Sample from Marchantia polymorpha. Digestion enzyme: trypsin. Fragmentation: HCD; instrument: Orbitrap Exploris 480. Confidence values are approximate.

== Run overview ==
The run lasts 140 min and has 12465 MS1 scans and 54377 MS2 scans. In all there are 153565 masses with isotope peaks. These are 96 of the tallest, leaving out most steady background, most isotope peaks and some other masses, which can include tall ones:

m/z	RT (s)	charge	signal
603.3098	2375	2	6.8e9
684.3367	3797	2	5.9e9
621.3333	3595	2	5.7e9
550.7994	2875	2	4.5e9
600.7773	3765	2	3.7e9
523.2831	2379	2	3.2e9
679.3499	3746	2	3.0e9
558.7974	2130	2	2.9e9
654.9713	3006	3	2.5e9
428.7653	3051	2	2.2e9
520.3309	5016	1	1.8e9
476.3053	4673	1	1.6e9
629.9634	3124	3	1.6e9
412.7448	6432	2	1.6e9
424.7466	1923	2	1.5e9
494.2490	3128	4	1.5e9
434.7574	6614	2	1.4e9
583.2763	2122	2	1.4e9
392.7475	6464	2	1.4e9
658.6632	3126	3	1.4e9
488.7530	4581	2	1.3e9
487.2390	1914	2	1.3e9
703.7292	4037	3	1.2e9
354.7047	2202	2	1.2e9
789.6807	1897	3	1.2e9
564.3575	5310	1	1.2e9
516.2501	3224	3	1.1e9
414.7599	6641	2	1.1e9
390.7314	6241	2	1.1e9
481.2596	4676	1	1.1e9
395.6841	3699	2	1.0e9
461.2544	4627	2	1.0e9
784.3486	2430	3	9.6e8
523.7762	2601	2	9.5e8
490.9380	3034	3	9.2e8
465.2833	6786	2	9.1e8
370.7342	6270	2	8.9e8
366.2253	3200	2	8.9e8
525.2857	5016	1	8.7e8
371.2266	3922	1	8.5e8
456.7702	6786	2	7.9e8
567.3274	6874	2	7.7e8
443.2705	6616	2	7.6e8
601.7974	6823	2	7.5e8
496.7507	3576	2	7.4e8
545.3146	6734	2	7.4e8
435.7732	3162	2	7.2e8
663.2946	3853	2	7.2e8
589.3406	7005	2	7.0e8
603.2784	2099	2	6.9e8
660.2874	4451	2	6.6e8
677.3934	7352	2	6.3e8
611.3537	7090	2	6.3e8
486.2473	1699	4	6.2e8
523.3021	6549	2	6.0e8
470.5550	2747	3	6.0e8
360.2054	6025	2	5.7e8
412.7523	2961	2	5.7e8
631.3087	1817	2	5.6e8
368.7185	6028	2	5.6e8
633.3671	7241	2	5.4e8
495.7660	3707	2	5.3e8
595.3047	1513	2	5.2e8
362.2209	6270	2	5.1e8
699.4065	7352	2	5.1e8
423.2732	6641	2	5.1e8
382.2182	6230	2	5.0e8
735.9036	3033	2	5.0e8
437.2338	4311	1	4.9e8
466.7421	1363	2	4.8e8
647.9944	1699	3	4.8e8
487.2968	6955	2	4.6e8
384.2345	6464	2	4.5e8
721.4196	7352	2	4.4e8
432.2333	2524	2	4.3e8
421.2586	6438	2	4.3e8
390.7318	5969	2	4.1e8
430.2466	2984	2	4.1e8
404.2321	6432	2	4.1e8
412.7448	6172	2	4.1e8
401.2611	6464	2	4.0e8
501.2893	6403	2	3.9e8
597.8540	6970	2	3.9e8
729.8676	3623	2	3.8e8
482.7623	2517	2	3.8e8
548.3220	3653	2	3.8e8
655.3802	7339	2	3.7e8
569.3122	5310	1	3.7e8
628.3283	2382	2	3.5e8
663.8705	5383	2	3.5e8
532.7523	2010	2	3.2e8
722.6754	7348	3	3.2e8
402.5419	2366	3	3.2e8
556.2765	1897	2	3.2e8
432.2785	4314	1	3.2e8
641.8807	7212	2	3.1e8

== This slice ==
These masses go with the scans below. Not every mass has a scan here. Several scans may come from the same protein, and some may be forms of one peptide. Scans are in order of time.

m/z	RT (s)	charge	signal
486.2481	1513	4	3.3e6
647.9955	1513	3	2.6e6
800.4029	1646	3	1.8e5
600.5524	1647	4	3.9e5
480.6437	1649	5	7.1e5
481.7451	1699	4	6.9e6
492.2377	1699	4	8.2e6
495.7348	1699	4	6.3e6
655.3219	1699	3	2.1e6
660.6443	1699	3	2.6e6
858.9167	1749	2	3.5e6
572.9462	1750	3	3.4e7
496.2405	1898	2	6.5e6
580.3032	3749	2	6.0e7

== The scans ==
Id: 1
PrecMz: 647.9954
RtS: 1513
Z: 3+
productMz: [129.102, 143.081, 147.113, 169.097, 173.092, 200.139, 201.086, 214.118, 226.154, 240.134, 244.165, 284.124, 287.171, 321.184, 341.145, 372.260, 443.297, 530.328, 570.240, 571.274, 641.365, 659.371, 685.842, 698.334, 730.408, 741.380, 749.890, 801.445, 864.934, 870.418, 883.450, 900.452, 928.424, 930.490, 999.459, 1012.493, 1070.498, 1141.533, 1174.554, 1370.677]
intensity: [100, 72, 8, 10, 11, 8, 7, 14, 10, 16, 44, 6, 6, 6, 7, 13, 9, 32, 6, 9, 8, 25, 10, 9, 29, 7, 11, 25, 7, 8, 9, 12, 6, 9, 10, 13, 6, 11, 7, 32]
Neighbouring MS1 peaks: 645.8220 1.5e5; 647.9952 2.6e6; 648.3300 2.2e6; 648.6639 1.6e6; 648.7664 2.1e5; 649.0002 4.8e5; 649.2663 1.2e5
Best match: AAATEKPVDEEAAESAKPK
Match confidence: 0.99
Protein: Eukaryotic translation initiation factor 5B (AXG93_4242s1090, A0A176VVP8)
Fragment assignments: 147.113 is y1+, 244.165 is y2+, 372.260 is y3+, 443.297 is y4+, 530.328 is y5+, 659.371 is y6+, 730.408 is y7+, 801.445 is y8+, 930.490 is y9+, 1174.554 is y11+, 1370.677 is y13+, 685.842 is y13++, 749.890 is y14++, 864.934 is y16++, 900.452 is y17++, 143.081 is b2+, 214.118 is b3+, 883.450 is b9+, 1012.493 is b10+, 1141.533 is b11+, 571.274 is b11++, 129.102 is y1-H2O+, 226.154 is y2-H2O+, 641.365 is y6-H2O+, 321.184 is y6-H2O++, 741.380 is y14-NH3++, 173.092 is int AT, 200.139 is int AK, 201.086 is int EA, 287.171 is int SAK, 570.240 is int PVDEE

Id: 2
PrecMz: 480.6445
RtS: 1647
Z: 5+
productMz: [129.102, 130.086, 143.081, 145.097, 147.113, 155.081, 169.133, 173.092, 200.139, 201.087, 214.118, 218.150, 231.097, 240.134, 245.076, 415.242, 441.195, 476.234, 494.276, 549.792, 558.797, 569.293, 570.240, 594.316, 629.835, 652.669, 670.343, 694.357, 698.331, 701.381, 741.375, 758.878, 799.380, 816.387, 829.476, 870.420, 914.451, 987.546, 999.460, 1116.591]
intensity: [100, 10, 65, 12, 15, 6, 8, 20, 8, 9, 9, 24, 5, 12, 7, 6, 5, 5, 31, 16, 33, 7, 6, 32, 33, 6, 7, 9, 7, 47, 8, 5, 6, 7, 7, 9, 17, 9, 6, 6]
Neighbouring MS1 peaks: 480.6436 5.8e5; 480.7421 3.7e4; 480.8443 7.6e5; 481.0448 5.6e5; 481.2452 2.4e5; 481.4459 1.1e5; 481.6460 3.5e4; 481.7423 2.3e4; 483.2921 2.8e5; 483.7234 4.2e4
Against scan 1, this peptide measures about 457.22 Da heavier. Recurring here: scan 1's b2+, b3+ and y1+. Shifted by that mass, divided by the ion's charge: scan 1's y2+ to 701.381 (y6+ here), y3+ to 829.476 (y7+ here), y5+ to 987.546 (y9+ here), y6+ to 1116.591 (y10+ here), y13++ to 914.451 (y17++ here).
Best match: AAATEKPVDEEAAESAKPKEEAK
Match confidence: 0.99
Protein: Eukaryotic translation initiation factor 5B (AXG93_4242s1090, A0A176VVP8)
Fragment assignments: 147.113 is y1+, 218.150 is y2+, 476.234 is y4+, 701.381 is y6+, 829.476 is y7+, 415.242 is y7++, 987.546 is y9+, 494.276 is y9++, 1116.591 is y10+, 558.797 is y10++, 594.316 is y11++, 629.835 is y12++, 694.357 is y13++, 758.878 is y14++, 816.387 is y15++, 914.451 is y17++, 652.669 is y18+++, 143.081 is b2+, 214.118 is b3+, 129.102 is y1-H2O+, 130.086 is y1-NH3+, 200.139 is y2-H2O+, 549.792 is y10-H2O++, 145.097 is int AT-CO, 155.081 is int AT-H2O, 173.092 is int AT, 201.087 is int EA, 231.097 is int TE, 245.076 is int DE, 441.195 is int PVDE, 570.240 is int PVDEE

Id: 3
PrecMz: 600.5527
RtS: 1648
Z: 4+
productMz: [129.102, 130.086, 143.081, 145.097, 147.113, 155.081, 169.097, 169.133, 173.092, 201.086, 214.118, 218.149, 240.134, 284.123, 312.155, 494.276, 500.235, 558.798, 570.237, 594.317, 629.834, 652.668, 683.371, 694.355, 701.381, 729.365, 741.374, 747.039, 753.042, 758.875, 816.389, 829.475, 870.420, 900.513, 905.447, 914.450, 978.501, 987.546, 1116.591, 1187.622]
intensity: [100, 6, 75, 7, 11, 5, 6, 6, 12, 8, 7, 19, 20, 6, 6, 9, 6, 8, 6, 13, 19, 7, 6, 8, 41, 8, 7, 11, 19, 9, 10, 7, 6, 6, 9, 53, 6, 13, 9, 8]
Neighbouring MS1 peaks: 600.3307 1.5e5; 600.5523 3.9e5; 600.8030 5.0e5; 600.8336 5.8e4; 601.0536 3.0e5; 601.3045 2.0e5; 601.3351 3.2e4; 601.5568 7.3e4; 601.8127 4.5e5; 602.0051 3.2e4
Same neutral mass as scan 2, in a different charge state and at about the same time. Shared peaks include scan 2's y10++, y11++, y12++, y13++, y14++, y15++, y17++ and y18+++.
Best match: AAATEKPVDEEAAESAKPKEEAK
Match confidence: 0.99
Protein: Eukaryotic translation initiation factor 5B (AXG93_4242s1090, A0A176VVP8)
Fragment assignments: 147.113 is y1+, 218.149 is y2+, 701.381 is y6+, 829.475 is y7+, 900.513 is y8+, 987.546 is y9+, 494.276 is y9++, 1116.591 is y10+, 558.798 is y10++, 1187.622 is y11+, 594.317 is y11++, 629.834 is y12++, 694.355 is y13++, 758.875 is y14++, 816.389 is y15++, 914.450 is y17++, 978.501 is y18++, 652.668 is y18+++, 729.365 is y20+++, 753.042 is y21+++, 143.081 is b2+, 214.118 is b3+, 129.102 is y1-H2O+, 130.086 is y1-NH3+, 683.371 is y6-H2O+, 905.447 is y17-H2O++, 145.097 is int AT-CO, 155.081 is int AT-H2O, 173.092 is int AT, 201.086 is int EA, 312.155 is int PVD, 570.237 is int PVDEE

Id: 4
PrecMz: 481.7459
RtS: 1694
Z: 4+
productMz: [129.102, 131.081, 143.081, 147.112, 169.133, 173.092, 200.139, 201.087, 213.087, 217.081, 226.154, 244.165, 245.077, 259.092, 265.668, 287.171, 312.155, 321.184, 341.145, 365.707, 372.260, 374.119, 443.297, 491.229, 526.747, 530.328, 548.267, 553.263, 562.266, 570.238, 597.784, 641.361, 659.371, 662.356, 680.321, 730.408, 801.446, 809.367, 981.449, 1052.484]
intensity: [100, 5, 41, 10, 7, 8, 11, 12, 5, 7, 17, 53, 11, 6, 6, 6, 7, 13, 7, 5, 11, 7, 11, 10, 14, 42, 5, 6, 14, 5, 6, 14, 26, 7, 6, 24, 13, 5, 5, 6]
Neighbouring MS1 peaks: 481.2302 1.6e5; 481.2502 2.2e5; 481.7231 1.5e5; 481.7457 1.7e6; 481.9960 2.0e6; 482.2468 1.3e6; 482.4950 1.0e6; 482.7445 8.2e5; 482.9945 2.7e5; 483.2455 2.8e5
Best match: AAAT(-18.01)EKPVDEEAAESAKPK
Match confidence: 0.30
Not ruled out: AAATE(-18.01)KPVDEEAAESAKPK (confidence 0.15); AAATEKPVDE(-18.01)EAAESAKPK (confidence 0.15); AAATEKPVD(-18.01)EEAAESAKPK (confidence 0.15); another sequence or form (confidence 0.25)
The site of the modification is ambiguous.
Protein: Eukaryotic translation initiation factor 5B (AXG93_4242s1090, A0A176VVP8), if the peptide is right
Fragment assignments (best match): 147.112 is y1+, 244.165 is y2+, 372.260 is y3+, 443.297 is y4+, 530.328 is y5+, 265.668 is y5++, 659.371 is y6+, 730.408 is y7+, 365.707 is y7++, 801.446 is y8+, 143.081 is b2+, 562.266 is b11++, 597.784 is b12++, 129.102 is y1-H2O+, 226.154 is y2-H2O+, 641.361 is y6-H2O+, 321.184 is y6-H2O++, 553.263 is b11-H2O++, 173.092 is int EA-CO, 200.139 is int AK, 201.087 is int EA, 213.087 is int T(-18.01)E, 217.081 is int ES, 245.077 is int DE, 259.092 is int EE, 287.171 is int SAK, 312.155 is int PVD, 374.119 is int DEE, 570.238 is int PVDEE

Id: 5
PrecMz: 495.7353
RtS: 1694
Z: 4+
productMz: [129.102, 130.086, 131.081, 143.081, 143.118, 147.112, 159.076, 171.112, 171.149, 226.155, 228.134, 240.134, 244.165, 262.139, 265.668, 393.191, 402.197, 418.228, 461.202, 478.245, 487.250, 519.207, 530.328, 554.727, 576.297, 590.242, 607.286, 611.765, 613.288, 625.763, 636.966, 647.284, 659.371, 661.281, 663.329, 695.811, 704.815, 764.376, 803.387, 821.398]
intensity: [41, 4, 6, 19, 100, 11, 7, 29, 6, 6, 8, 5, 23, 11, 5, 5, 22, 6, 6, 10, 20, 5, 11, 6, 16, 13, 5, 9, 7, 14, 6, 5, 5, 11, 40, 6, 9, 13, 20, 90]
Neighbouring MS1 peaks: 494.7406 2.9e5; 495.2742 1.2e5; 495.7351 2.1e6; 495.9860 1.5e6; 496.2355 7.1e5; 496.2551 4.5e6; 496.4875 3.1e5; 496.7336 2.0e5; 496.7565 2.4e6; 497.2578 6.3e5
Against scan 1, this peptide measures about 37.95 Da heavier. The peaks in common include scan 1's b2+, y1+, y2+, y5+ and y6+. Shifted by that mass, divided by the ion's charge: that scan's b11++ to 590.242, y13++ to 704.815.
Best match: AAATEKPVDEEAAESAKPK, carrying a calcium ion in place of two protons (+37.947 Da) at an undetermined site
Match confidence: 0.90
Protein: Eukaryotic translation initiation factor 5B (AXG93_4242s1090, A0A176VVP8)
Fragment assignments: 147.112 is y1+, 244.165 is y2+, 530.328 is y5+, 265.668 is y5++, 659.371 is y6+, 704.815 is y13++, 613.288 is y17+++, 636.966 is y18+++, 143.081 is b2+, 461.202 is b9++, 590.242 is b11++, 625.763 is b12++, 661.281 is b13++, 129.102 is y1-H2O+, 130.086 is y1-NH3+, 226.155 is y2-H2O+, 647.284 is y12-H2O++, 695.811 is y13-H2O++

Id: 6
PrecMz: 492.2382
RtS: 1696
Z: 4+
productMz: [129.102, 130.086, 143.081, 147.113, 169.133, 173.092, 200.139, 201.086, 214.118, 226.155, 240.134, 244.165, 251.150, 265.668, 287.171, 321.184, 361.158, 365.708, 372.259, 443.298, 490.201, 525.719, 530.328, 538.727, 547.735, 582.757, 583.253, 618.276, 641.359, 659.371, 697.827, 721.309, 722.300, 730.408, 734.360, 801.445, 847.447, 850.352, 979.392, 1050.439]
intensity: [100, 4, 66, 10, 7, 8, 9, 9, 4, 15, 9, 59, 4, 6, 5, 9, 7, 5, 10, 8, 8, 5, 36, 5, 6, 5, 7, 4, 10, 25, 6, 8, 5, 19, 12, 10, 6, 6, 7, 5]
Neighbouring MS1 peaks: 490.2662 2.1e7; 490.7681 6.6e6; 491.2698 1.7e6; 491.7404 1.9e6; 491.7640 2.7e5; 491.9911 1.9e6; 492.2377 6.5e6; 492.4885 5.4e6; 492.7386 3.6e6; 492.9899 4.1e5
Compared with scan 1, the neutral mass is about 23.96 Da heavier. Recurring here: scan 1's y1+, y2+, y3+, y4+, y5+, y6+, y7+ and y8+. Moved by the same mass, divided by the ion's charge: that scan's b11++ to 583.253, y13++ to 697.827.
Best match: AAATEKPVDEEAAESAKPK + an aluminium ion in place of three protons (+23.958 Da) (site open)
Match confidence: 0.90
Protein: Eukaryotic translation initiation factor 5B (AXG93_4242s1090, A0A176VVP8)
Fragment assignments: 147.113 is y1+, 244.165 is y2+, 372.259 is y3+, 443.298 is y4+, 530.328 is y5+, 265.668 is y5++, 659.371 is y6+, 730.408 is y7+, 365.708 is y7++, 801.445 is y8+, 697.827 is y13++, 143.081 is b2+, 214.118 is b3+, 583.253 is b11++, 129.102 is y1-H2O+, 130.086 is y1-NH3+, 226.155 is y2-H2O+, 641.359 is y6-H2O+, 321.184 is y6-H2O++, 173.092 is int AT, 200.139 is int AK, 201.086 is int EA, 287.171 is int SAK

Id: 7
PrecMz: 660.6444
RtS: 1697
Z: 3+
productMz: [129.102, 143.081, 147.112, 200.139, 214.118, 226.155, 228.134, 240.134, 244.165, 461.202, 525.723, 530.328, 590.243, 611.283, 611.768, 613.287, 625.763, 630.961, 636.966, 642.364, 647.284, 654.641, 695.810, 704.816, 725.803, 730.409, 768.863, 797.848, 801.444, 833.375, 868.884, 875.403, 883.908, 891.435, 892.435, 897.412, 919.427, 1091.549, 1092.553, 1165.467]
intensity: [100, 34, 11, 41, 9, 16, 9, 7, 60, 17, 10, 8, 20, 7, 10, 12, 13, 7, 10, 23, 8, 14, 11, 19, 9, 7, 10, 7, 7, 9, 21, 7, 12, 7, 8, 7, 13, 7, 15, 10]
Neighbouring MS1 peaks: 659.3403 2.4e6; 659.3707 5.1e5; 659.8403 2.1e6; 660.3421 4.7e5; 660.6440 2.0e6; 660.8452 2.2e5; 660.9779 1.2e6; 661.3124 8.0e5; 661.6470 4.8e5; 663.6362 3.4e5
Same neutral mass as scan 5, in a different charge state and at about the same time. A modification may sit on another residue here, which would move the fragments between the two sites. Recurring here: that scan's b11++, b12++, y1+, y2+, y5+, y13++, y17+++ and y18+++.
Best match: AAATEKPVDEEAAESAKPK + a calcium ion in place of two protons (+37.947 Da) (site open)
Match confidence: 0.90
Protein: Eukaryotic translation initiation factor 5B (AXG93_4242s1090, A0A176VVP8)
Fragment assignments: 147.112 is y1+, 244.165 is y2+, 530.328 is y5+, 730.409 is y7+, 801.444 is y8+, 704.816 is y13++, 768.863 is y14++, 883.908 is y16++, 919.427 is y17++, 613.287 is y17+++, 636.966 is y18+++, 143.081 is b2+, 214.118 is b3+, 525.723 is b10++, 590.243 is b11++, 625.763 is b12++, 725.803 is b14++, 868.884 is b17++, 129.102 is y1-H2O+, 226.155 is y2-H2O+, 647.284 is y12-H2O++, 695.810 is y13-H2O++, 654.641 is parent-H2O+++, 200.139 is int AK

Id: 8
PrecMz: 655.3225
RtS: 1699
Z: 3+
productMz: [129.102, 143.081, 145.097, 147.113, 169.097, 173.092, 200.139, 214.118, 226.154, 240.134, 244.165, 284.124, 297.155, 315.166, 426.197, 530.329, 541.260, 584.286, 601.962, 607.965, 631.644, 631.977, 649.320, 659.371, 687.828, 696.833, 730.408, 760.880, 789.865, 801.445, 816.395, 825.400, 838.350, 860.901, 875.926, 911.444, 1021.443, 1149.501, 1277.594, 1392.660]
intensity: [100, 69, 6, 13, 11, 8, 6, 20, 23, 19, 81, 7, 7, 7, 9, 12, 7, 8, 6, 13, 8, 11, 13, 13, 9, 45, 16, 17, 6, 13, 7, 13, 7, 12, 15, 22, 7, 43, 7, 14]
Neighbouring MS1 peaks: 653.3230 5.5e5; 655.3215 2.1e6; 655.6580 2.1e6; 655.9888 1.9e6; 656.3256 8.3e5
Relative to scan 1, this peptide measures about 21.98 Da heavier. The peaks in common include scan 1's b2+, b3+, y1+, y2+, y5+, y6+, y7+ and y8+. Shifted by that mass, divided by the ion's charge: that scan's y13+ to 1392.660, y13++ to 696.833, y14++ to 760.880, y16++ to 875.926, y17++ to 911.444.
Best match: AAATEKPVDEEAAESAKPK with a sodium ion in place of a proton (+21.982 Da); the site is not settled
Match confidence: 0.90
Protein: Eukaryotic translation initiation factor 5B (AXG93_4242s1090, A0A176VVP8)
Fragment assignments: 147.113 is y1+, 244.165 is y2+, 530.329 is y5+, 659.371 is y6+, 730.408 is y7+, 801.445 is y8+, 541.260 is y10++, 1392.660 is y13+, 696.833 is y13++, 760.880 is y14++, 825.400 is y15++, 875.926 is y16++, 584.286 is y16+++, 911.444 is y17++, 607.965 is y17+++, 631.644 is y18+++, 143.081 is b2+, 214.118 is b3+, 315.166 is b4+, 860.901 is b17++, 129.102 is y1-H2O+, 226.154 is y2-H2O+, 1277.594 is y12-H2O+, 687.828 is y13-H2O++, 816.395 is y15-H2O++, 297.155 is b4-H2O+, 426.197 is b5-H2O+, 649.320 is parent-H2O+++, 145.097 is int AT-CO, 173.092 is int AT, 200.139 is int AK, 631.977 is y18+++ isotope

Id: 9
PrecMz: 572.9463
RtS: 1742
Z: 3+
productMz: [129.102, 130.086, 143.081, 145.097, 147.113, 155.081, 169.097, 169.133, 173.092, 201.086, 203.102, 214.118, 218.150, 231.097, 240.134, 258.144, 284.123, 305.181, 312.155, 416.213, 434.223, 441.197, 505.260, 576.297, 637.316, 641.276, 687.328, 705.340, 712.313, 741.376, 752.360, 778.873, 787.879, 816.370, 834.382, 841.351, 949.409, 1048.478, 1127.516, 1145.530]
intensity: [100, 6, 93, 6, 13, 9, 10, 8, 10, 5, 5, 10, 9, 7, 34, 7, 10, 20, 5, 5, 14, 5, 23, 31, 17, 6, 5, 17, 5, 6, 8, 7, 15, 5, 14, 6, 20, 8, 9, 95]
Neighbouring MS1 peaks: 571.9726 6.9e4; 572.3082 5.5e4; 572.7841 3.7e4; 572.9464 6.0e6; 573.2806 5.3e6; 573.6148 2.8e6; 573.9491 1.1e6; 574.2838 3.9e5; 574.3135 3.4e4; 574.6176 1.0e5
Compared with scan 1, this peptide measures about 225.15 Da lighter. Recurring here: scan 1's b2+, b3+ and y1+. Moved by the same mass: scan 1's y4+ to 218.150 (y2+ here), y5+ to 305.181 (y3+ here), y6+ to 434.223 (y4+ here), y7+ to 505.260 (y5+ here), y8+ to 576.297 (y6+ here).
Best match: AAATEKPVDEEAAESAK
Match confidence: 0.99
Protein: Eukaryotic translation initiation factor 5B (AXG93_4242s1090, A0A176VVP8)
Fragment assignments: 147.113 is y1+, 218.150 is y2+, 305.181 is y3+, 434.223 is y4+, 505.260 is y5+, 576.297 is y6+, 705.340 is y7+, 834.382 is y8+, 949.409 is y9+, 1048.478 is y10+, 1145.530 is y11+, 637.316 is y12++, 752.360 is y14++, 787.879 is y15++, 143.081 is b2+, 214.118 is b3+, 129.102 is y1-H2O+, 130.086 is y1-NH3+, 416.213 is y4-H2O+, 687.328 is y7-H2O+, 816.370 is y8-H2O+, 1127.516 is y11-H2O+, 778.873 is y15-H2O++, 145.097 is int AT-CO, 155.081 is int AT-H2O, 173.092 is int AT, 201.086 is int EA, 203.102 is int TE-CO, 231.097 is int TE, 240.134 is int EK-H2O, 258.144 is int EK, 312.155 is int PVD, 441.197 is int PVDE, 641.276 is int PVDEEA

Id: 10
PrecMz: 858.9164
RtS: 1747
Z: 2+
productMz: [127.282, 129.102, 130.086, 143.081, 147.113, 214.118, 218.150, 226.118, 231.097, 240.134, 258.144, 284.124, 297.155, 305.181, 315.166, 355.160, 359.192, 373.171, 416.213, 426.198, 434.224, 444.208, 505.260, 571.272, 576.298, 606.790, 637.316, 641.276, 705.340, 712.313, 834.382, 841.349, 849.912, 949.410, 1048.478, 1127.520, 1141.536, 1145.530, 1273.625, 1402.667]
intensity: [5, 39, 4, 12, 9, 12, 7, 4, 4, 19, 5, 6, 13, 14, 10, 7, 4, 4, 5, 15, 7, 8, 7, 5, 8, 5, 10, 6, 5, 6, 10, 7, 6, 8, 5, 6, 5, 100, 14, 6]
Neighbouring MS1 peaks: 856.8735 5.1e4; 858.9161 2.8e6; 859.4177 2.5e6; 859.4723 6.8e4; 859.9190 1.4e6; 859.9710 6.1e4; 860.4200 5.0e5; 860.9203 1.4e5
The same neutral mass as scan 9, in a different charge state and at about the same time. Recurring here: that scan's y5+, y6+, y7+, y8+, y9+, y10+, y11+ and y12++.
Best match: AAATEKPVDEEAAESAK
Match confidence: 0.99
Protein: Eukaryotic translation initiation factor 5B (AXG93_4242s1090, A0A176VVP8)
Fragment assignments: 147.113 is y1+, 218.150 is y2+, 305.181 is y3+, 434.224 is y4+, 505.260 is y5+, 576.298 is y6+, 705.340 is y7+, 834.382 is y8+, 949.410 is y9+, 1048.478 is y10+, 1145.530 is y11+, 1273.625 is y12+, 637.316 is y12++, 1402.667 is y13+, 143.081 is b2+, 214.118 is b3+, 315.166 is b4+, 444.208 is b5+, 1141.536 is b11+, 571.272 is b11++, 606.790 is b12++, 129.102 is y1-H2O+, 130.086 is y1-NH3+, 416.213 is y4-H2O+, 1127.520 is y11-H2O+, 297.155 is b4-H2O+, 426.198 is b5-H2O+, 849.912 is parent-H2O++, 231.097 is int TE, 240.134 is int EK-H2O, 258.144 is int EK, 359.192 is int TEK, 373.171 is int AATE, 641.276 is int PVDEEA

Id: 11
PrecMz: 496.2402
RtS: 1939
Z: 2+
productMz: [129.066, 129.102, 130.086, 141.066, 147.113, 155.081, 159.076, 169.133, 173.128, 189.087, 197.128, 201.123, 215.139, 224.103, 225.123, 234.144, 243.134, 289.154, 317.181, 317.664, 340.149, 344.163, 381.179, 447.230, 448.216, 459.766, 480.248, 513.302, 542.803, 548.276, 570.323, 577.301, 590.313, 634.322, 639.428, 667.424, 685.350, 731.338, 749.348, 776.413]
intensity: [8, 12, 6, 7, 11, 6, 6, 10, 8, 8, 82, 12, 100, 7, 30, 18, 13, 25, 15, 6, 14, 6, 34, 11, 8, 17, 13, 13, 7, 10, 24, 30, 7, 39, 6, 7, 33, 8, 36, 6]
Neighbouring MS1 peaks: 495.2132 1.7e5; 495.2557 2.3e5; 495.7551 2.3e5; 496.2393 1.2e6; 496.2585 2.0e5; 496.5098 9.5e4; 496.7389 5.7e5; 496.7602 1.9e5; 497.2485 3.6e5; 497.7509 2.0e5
Best match: ELDGPVM(+15.99)SK
Match confidence: 0.99
Protein: Eukaryotic translation initiation factor 5B (AXG93_4242s1090, A0A176VVP8)
Fragment assignments: 147.113 is y1+, 234.144 is y2+, 381.179 is y3+, 480.248 is y4+, 577.301 is y5+, 289.154 is y5++, 634.322 is y6+, 317.664 is y6++, 749.348 is y7+, 243.134 is b2+, 129.102 is y1-H2O+, 130.086 is y1-NH3+, 317.181 is y3-CH4SO+, 513.302 is y5-CH4SO+, 570.323 is y6-CH4SO+, 685.350 is y7-CH4SO+, 731.338 is y7-H2O+, 225.123 is b2-H2O+, 340.149 is b3-H2O+, 215.139 is a2+, 155.081 is int GP, 169.133 is int PV-CO, 197.128 is int PV, 344.163 is int PVM(+15.99)

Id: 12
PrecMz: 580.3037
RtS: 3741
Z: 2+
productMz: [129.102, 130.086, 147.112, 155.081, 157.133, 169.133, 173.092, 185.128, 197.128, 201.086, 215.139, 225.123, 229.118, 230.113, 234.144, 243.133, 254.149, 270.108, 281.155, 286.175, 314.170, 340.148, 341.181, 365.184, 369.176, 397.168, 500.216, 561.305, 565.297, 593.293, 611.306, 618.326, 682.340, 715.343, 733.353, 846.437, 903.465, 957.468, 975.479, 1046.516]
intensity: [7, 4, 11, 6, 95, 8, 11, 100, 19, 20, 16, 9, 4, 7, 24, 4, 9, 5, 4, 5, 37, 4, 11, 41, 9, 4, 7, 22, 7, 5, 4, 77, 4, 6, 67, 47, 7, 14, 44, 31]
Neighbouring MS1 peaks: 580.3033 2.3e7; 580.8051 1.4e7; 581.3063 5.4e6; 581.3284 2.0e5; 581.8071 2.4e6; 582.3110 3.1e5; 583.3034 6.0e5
Best match: LAELDGPVMSK
Match confidence: 0.99
Protein: Eukaryotic translation initiation factor 5B (AXG93_4242s1090, A0A176VVP8)
Fragment assignments: 147.112 is y1+, 234.144 is y2+, 365.184 is y3+, 561.305 is y5+, 281.155 is y5++, 618.326 is y6+, 733.353 is y7+, 846.437 is y8+, 975.479 is y9+, 1046.516 is y10+, 185.128 is b2+, 314.170 is b3+, 129.102 is y1-H2O+, 130.086 is y1-NH3+, 715.343 is y7-H2O+, 957.468 is y9-H2O+, 157.133 is a2+, 286.175 is a3+, 155.081 is int GP, 169.133 is int PV-CO, 173.092 is int AE-CO, 197.128 is int PV, 201.086 is int AE, 215.139 is int EL-CO, 225.123 is int EL-H2O, 229.118 is int LD, 243.133 is int EL, 254.149 is int GPV, 270.108 is int DGP, 369.176 is int DGPV

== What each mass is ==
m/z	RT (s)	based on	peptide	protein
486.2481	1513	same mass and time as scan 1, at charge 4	AAATEKPVDEEAAESAKPK	Eukaryotic translation initiation factor 5B (A0A176VVP8)
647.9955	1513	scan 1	AAATEKPVDEEAAESAKPK	Eukaryotic translation initiation factor 5B (A0A176VVP8)
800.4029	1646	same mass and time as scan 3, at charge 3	AAATEKPVDEEAAESAKPKEEAK	Eukaryotic translation initiation factor 5B (A0A176VVP8)
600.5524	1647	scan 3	AAATEKPVDEEAAESAKPKEEAK	Eukaryotic translation initiation factor 5B (A0A176VVP8)
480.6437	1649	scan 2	AAATEKPVDEEAAESAKPKEEAK	Eukaryotic translation initiation factor 5B (A0A176VVP8)
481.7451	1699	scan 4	AAAT(-18.01)EKPVDEEAAESAKPK (only a guess)	Eukaryotic translation initiation factor 5B (A0A176VVP8), if the peptide is right
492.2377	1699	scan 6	AAATEKPVDEEAAESAKPK and an aluminium ion in place of three protons (+23.958 Da), position not fixed by the fragments	Eukaryotic translation initiation factor 5B (A0A176VVP8)
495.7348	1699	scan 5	AAATEKPVDEEAAESAKPK + a calcium ion in place of two protons (+37.947 Da) (site open)	Eukaryotic translation initiation factor 5B (A0A176VVP8)
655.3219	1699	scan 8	AAATEKPVDEEAAESAKPK with a sodium ion in place of a proton (+21.982 Da); the site is not settled	Eukaryotic translation initiation factor 5B (A0A176VVP8)
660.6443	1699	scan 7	AAATEKPVDEEAAESAKPK with a calcium ion in place of two protons (+37.947 Da) (unlocalised)	Eukaryotic translation initiation factor 5B (A0A176VVP8)
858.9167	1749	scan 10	AAATEKPVDEEAAESAK	Eukaryotic translation initiation factor 5B (A0A176VVP8)
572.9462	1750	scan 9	AAATEKPVDEEAAESAK	Eukaryotic translation initiation factor 5B (A0A176VVP8)
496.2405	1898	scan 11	ELDGPVM(+15.99)SK	Eukaryotic translation initiation factor 5B (A0A176VVP8)
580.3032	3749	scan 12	LAELDGPVMSK	Eukaryotic translation initiation factor 5B (A0A176VVP8)

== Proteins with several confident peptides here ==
- Scans 1, 2, 3, 5, 6, 7, 8, 9, 10, 11 and 12: 5 peptides of Eukaryotic translation initiation factor 5B (AXG93_4242s1090, A0A176VVP8). These scans cover residues 515-525 and 585-607 of its 1601 residues. Scan 4 may belong here too.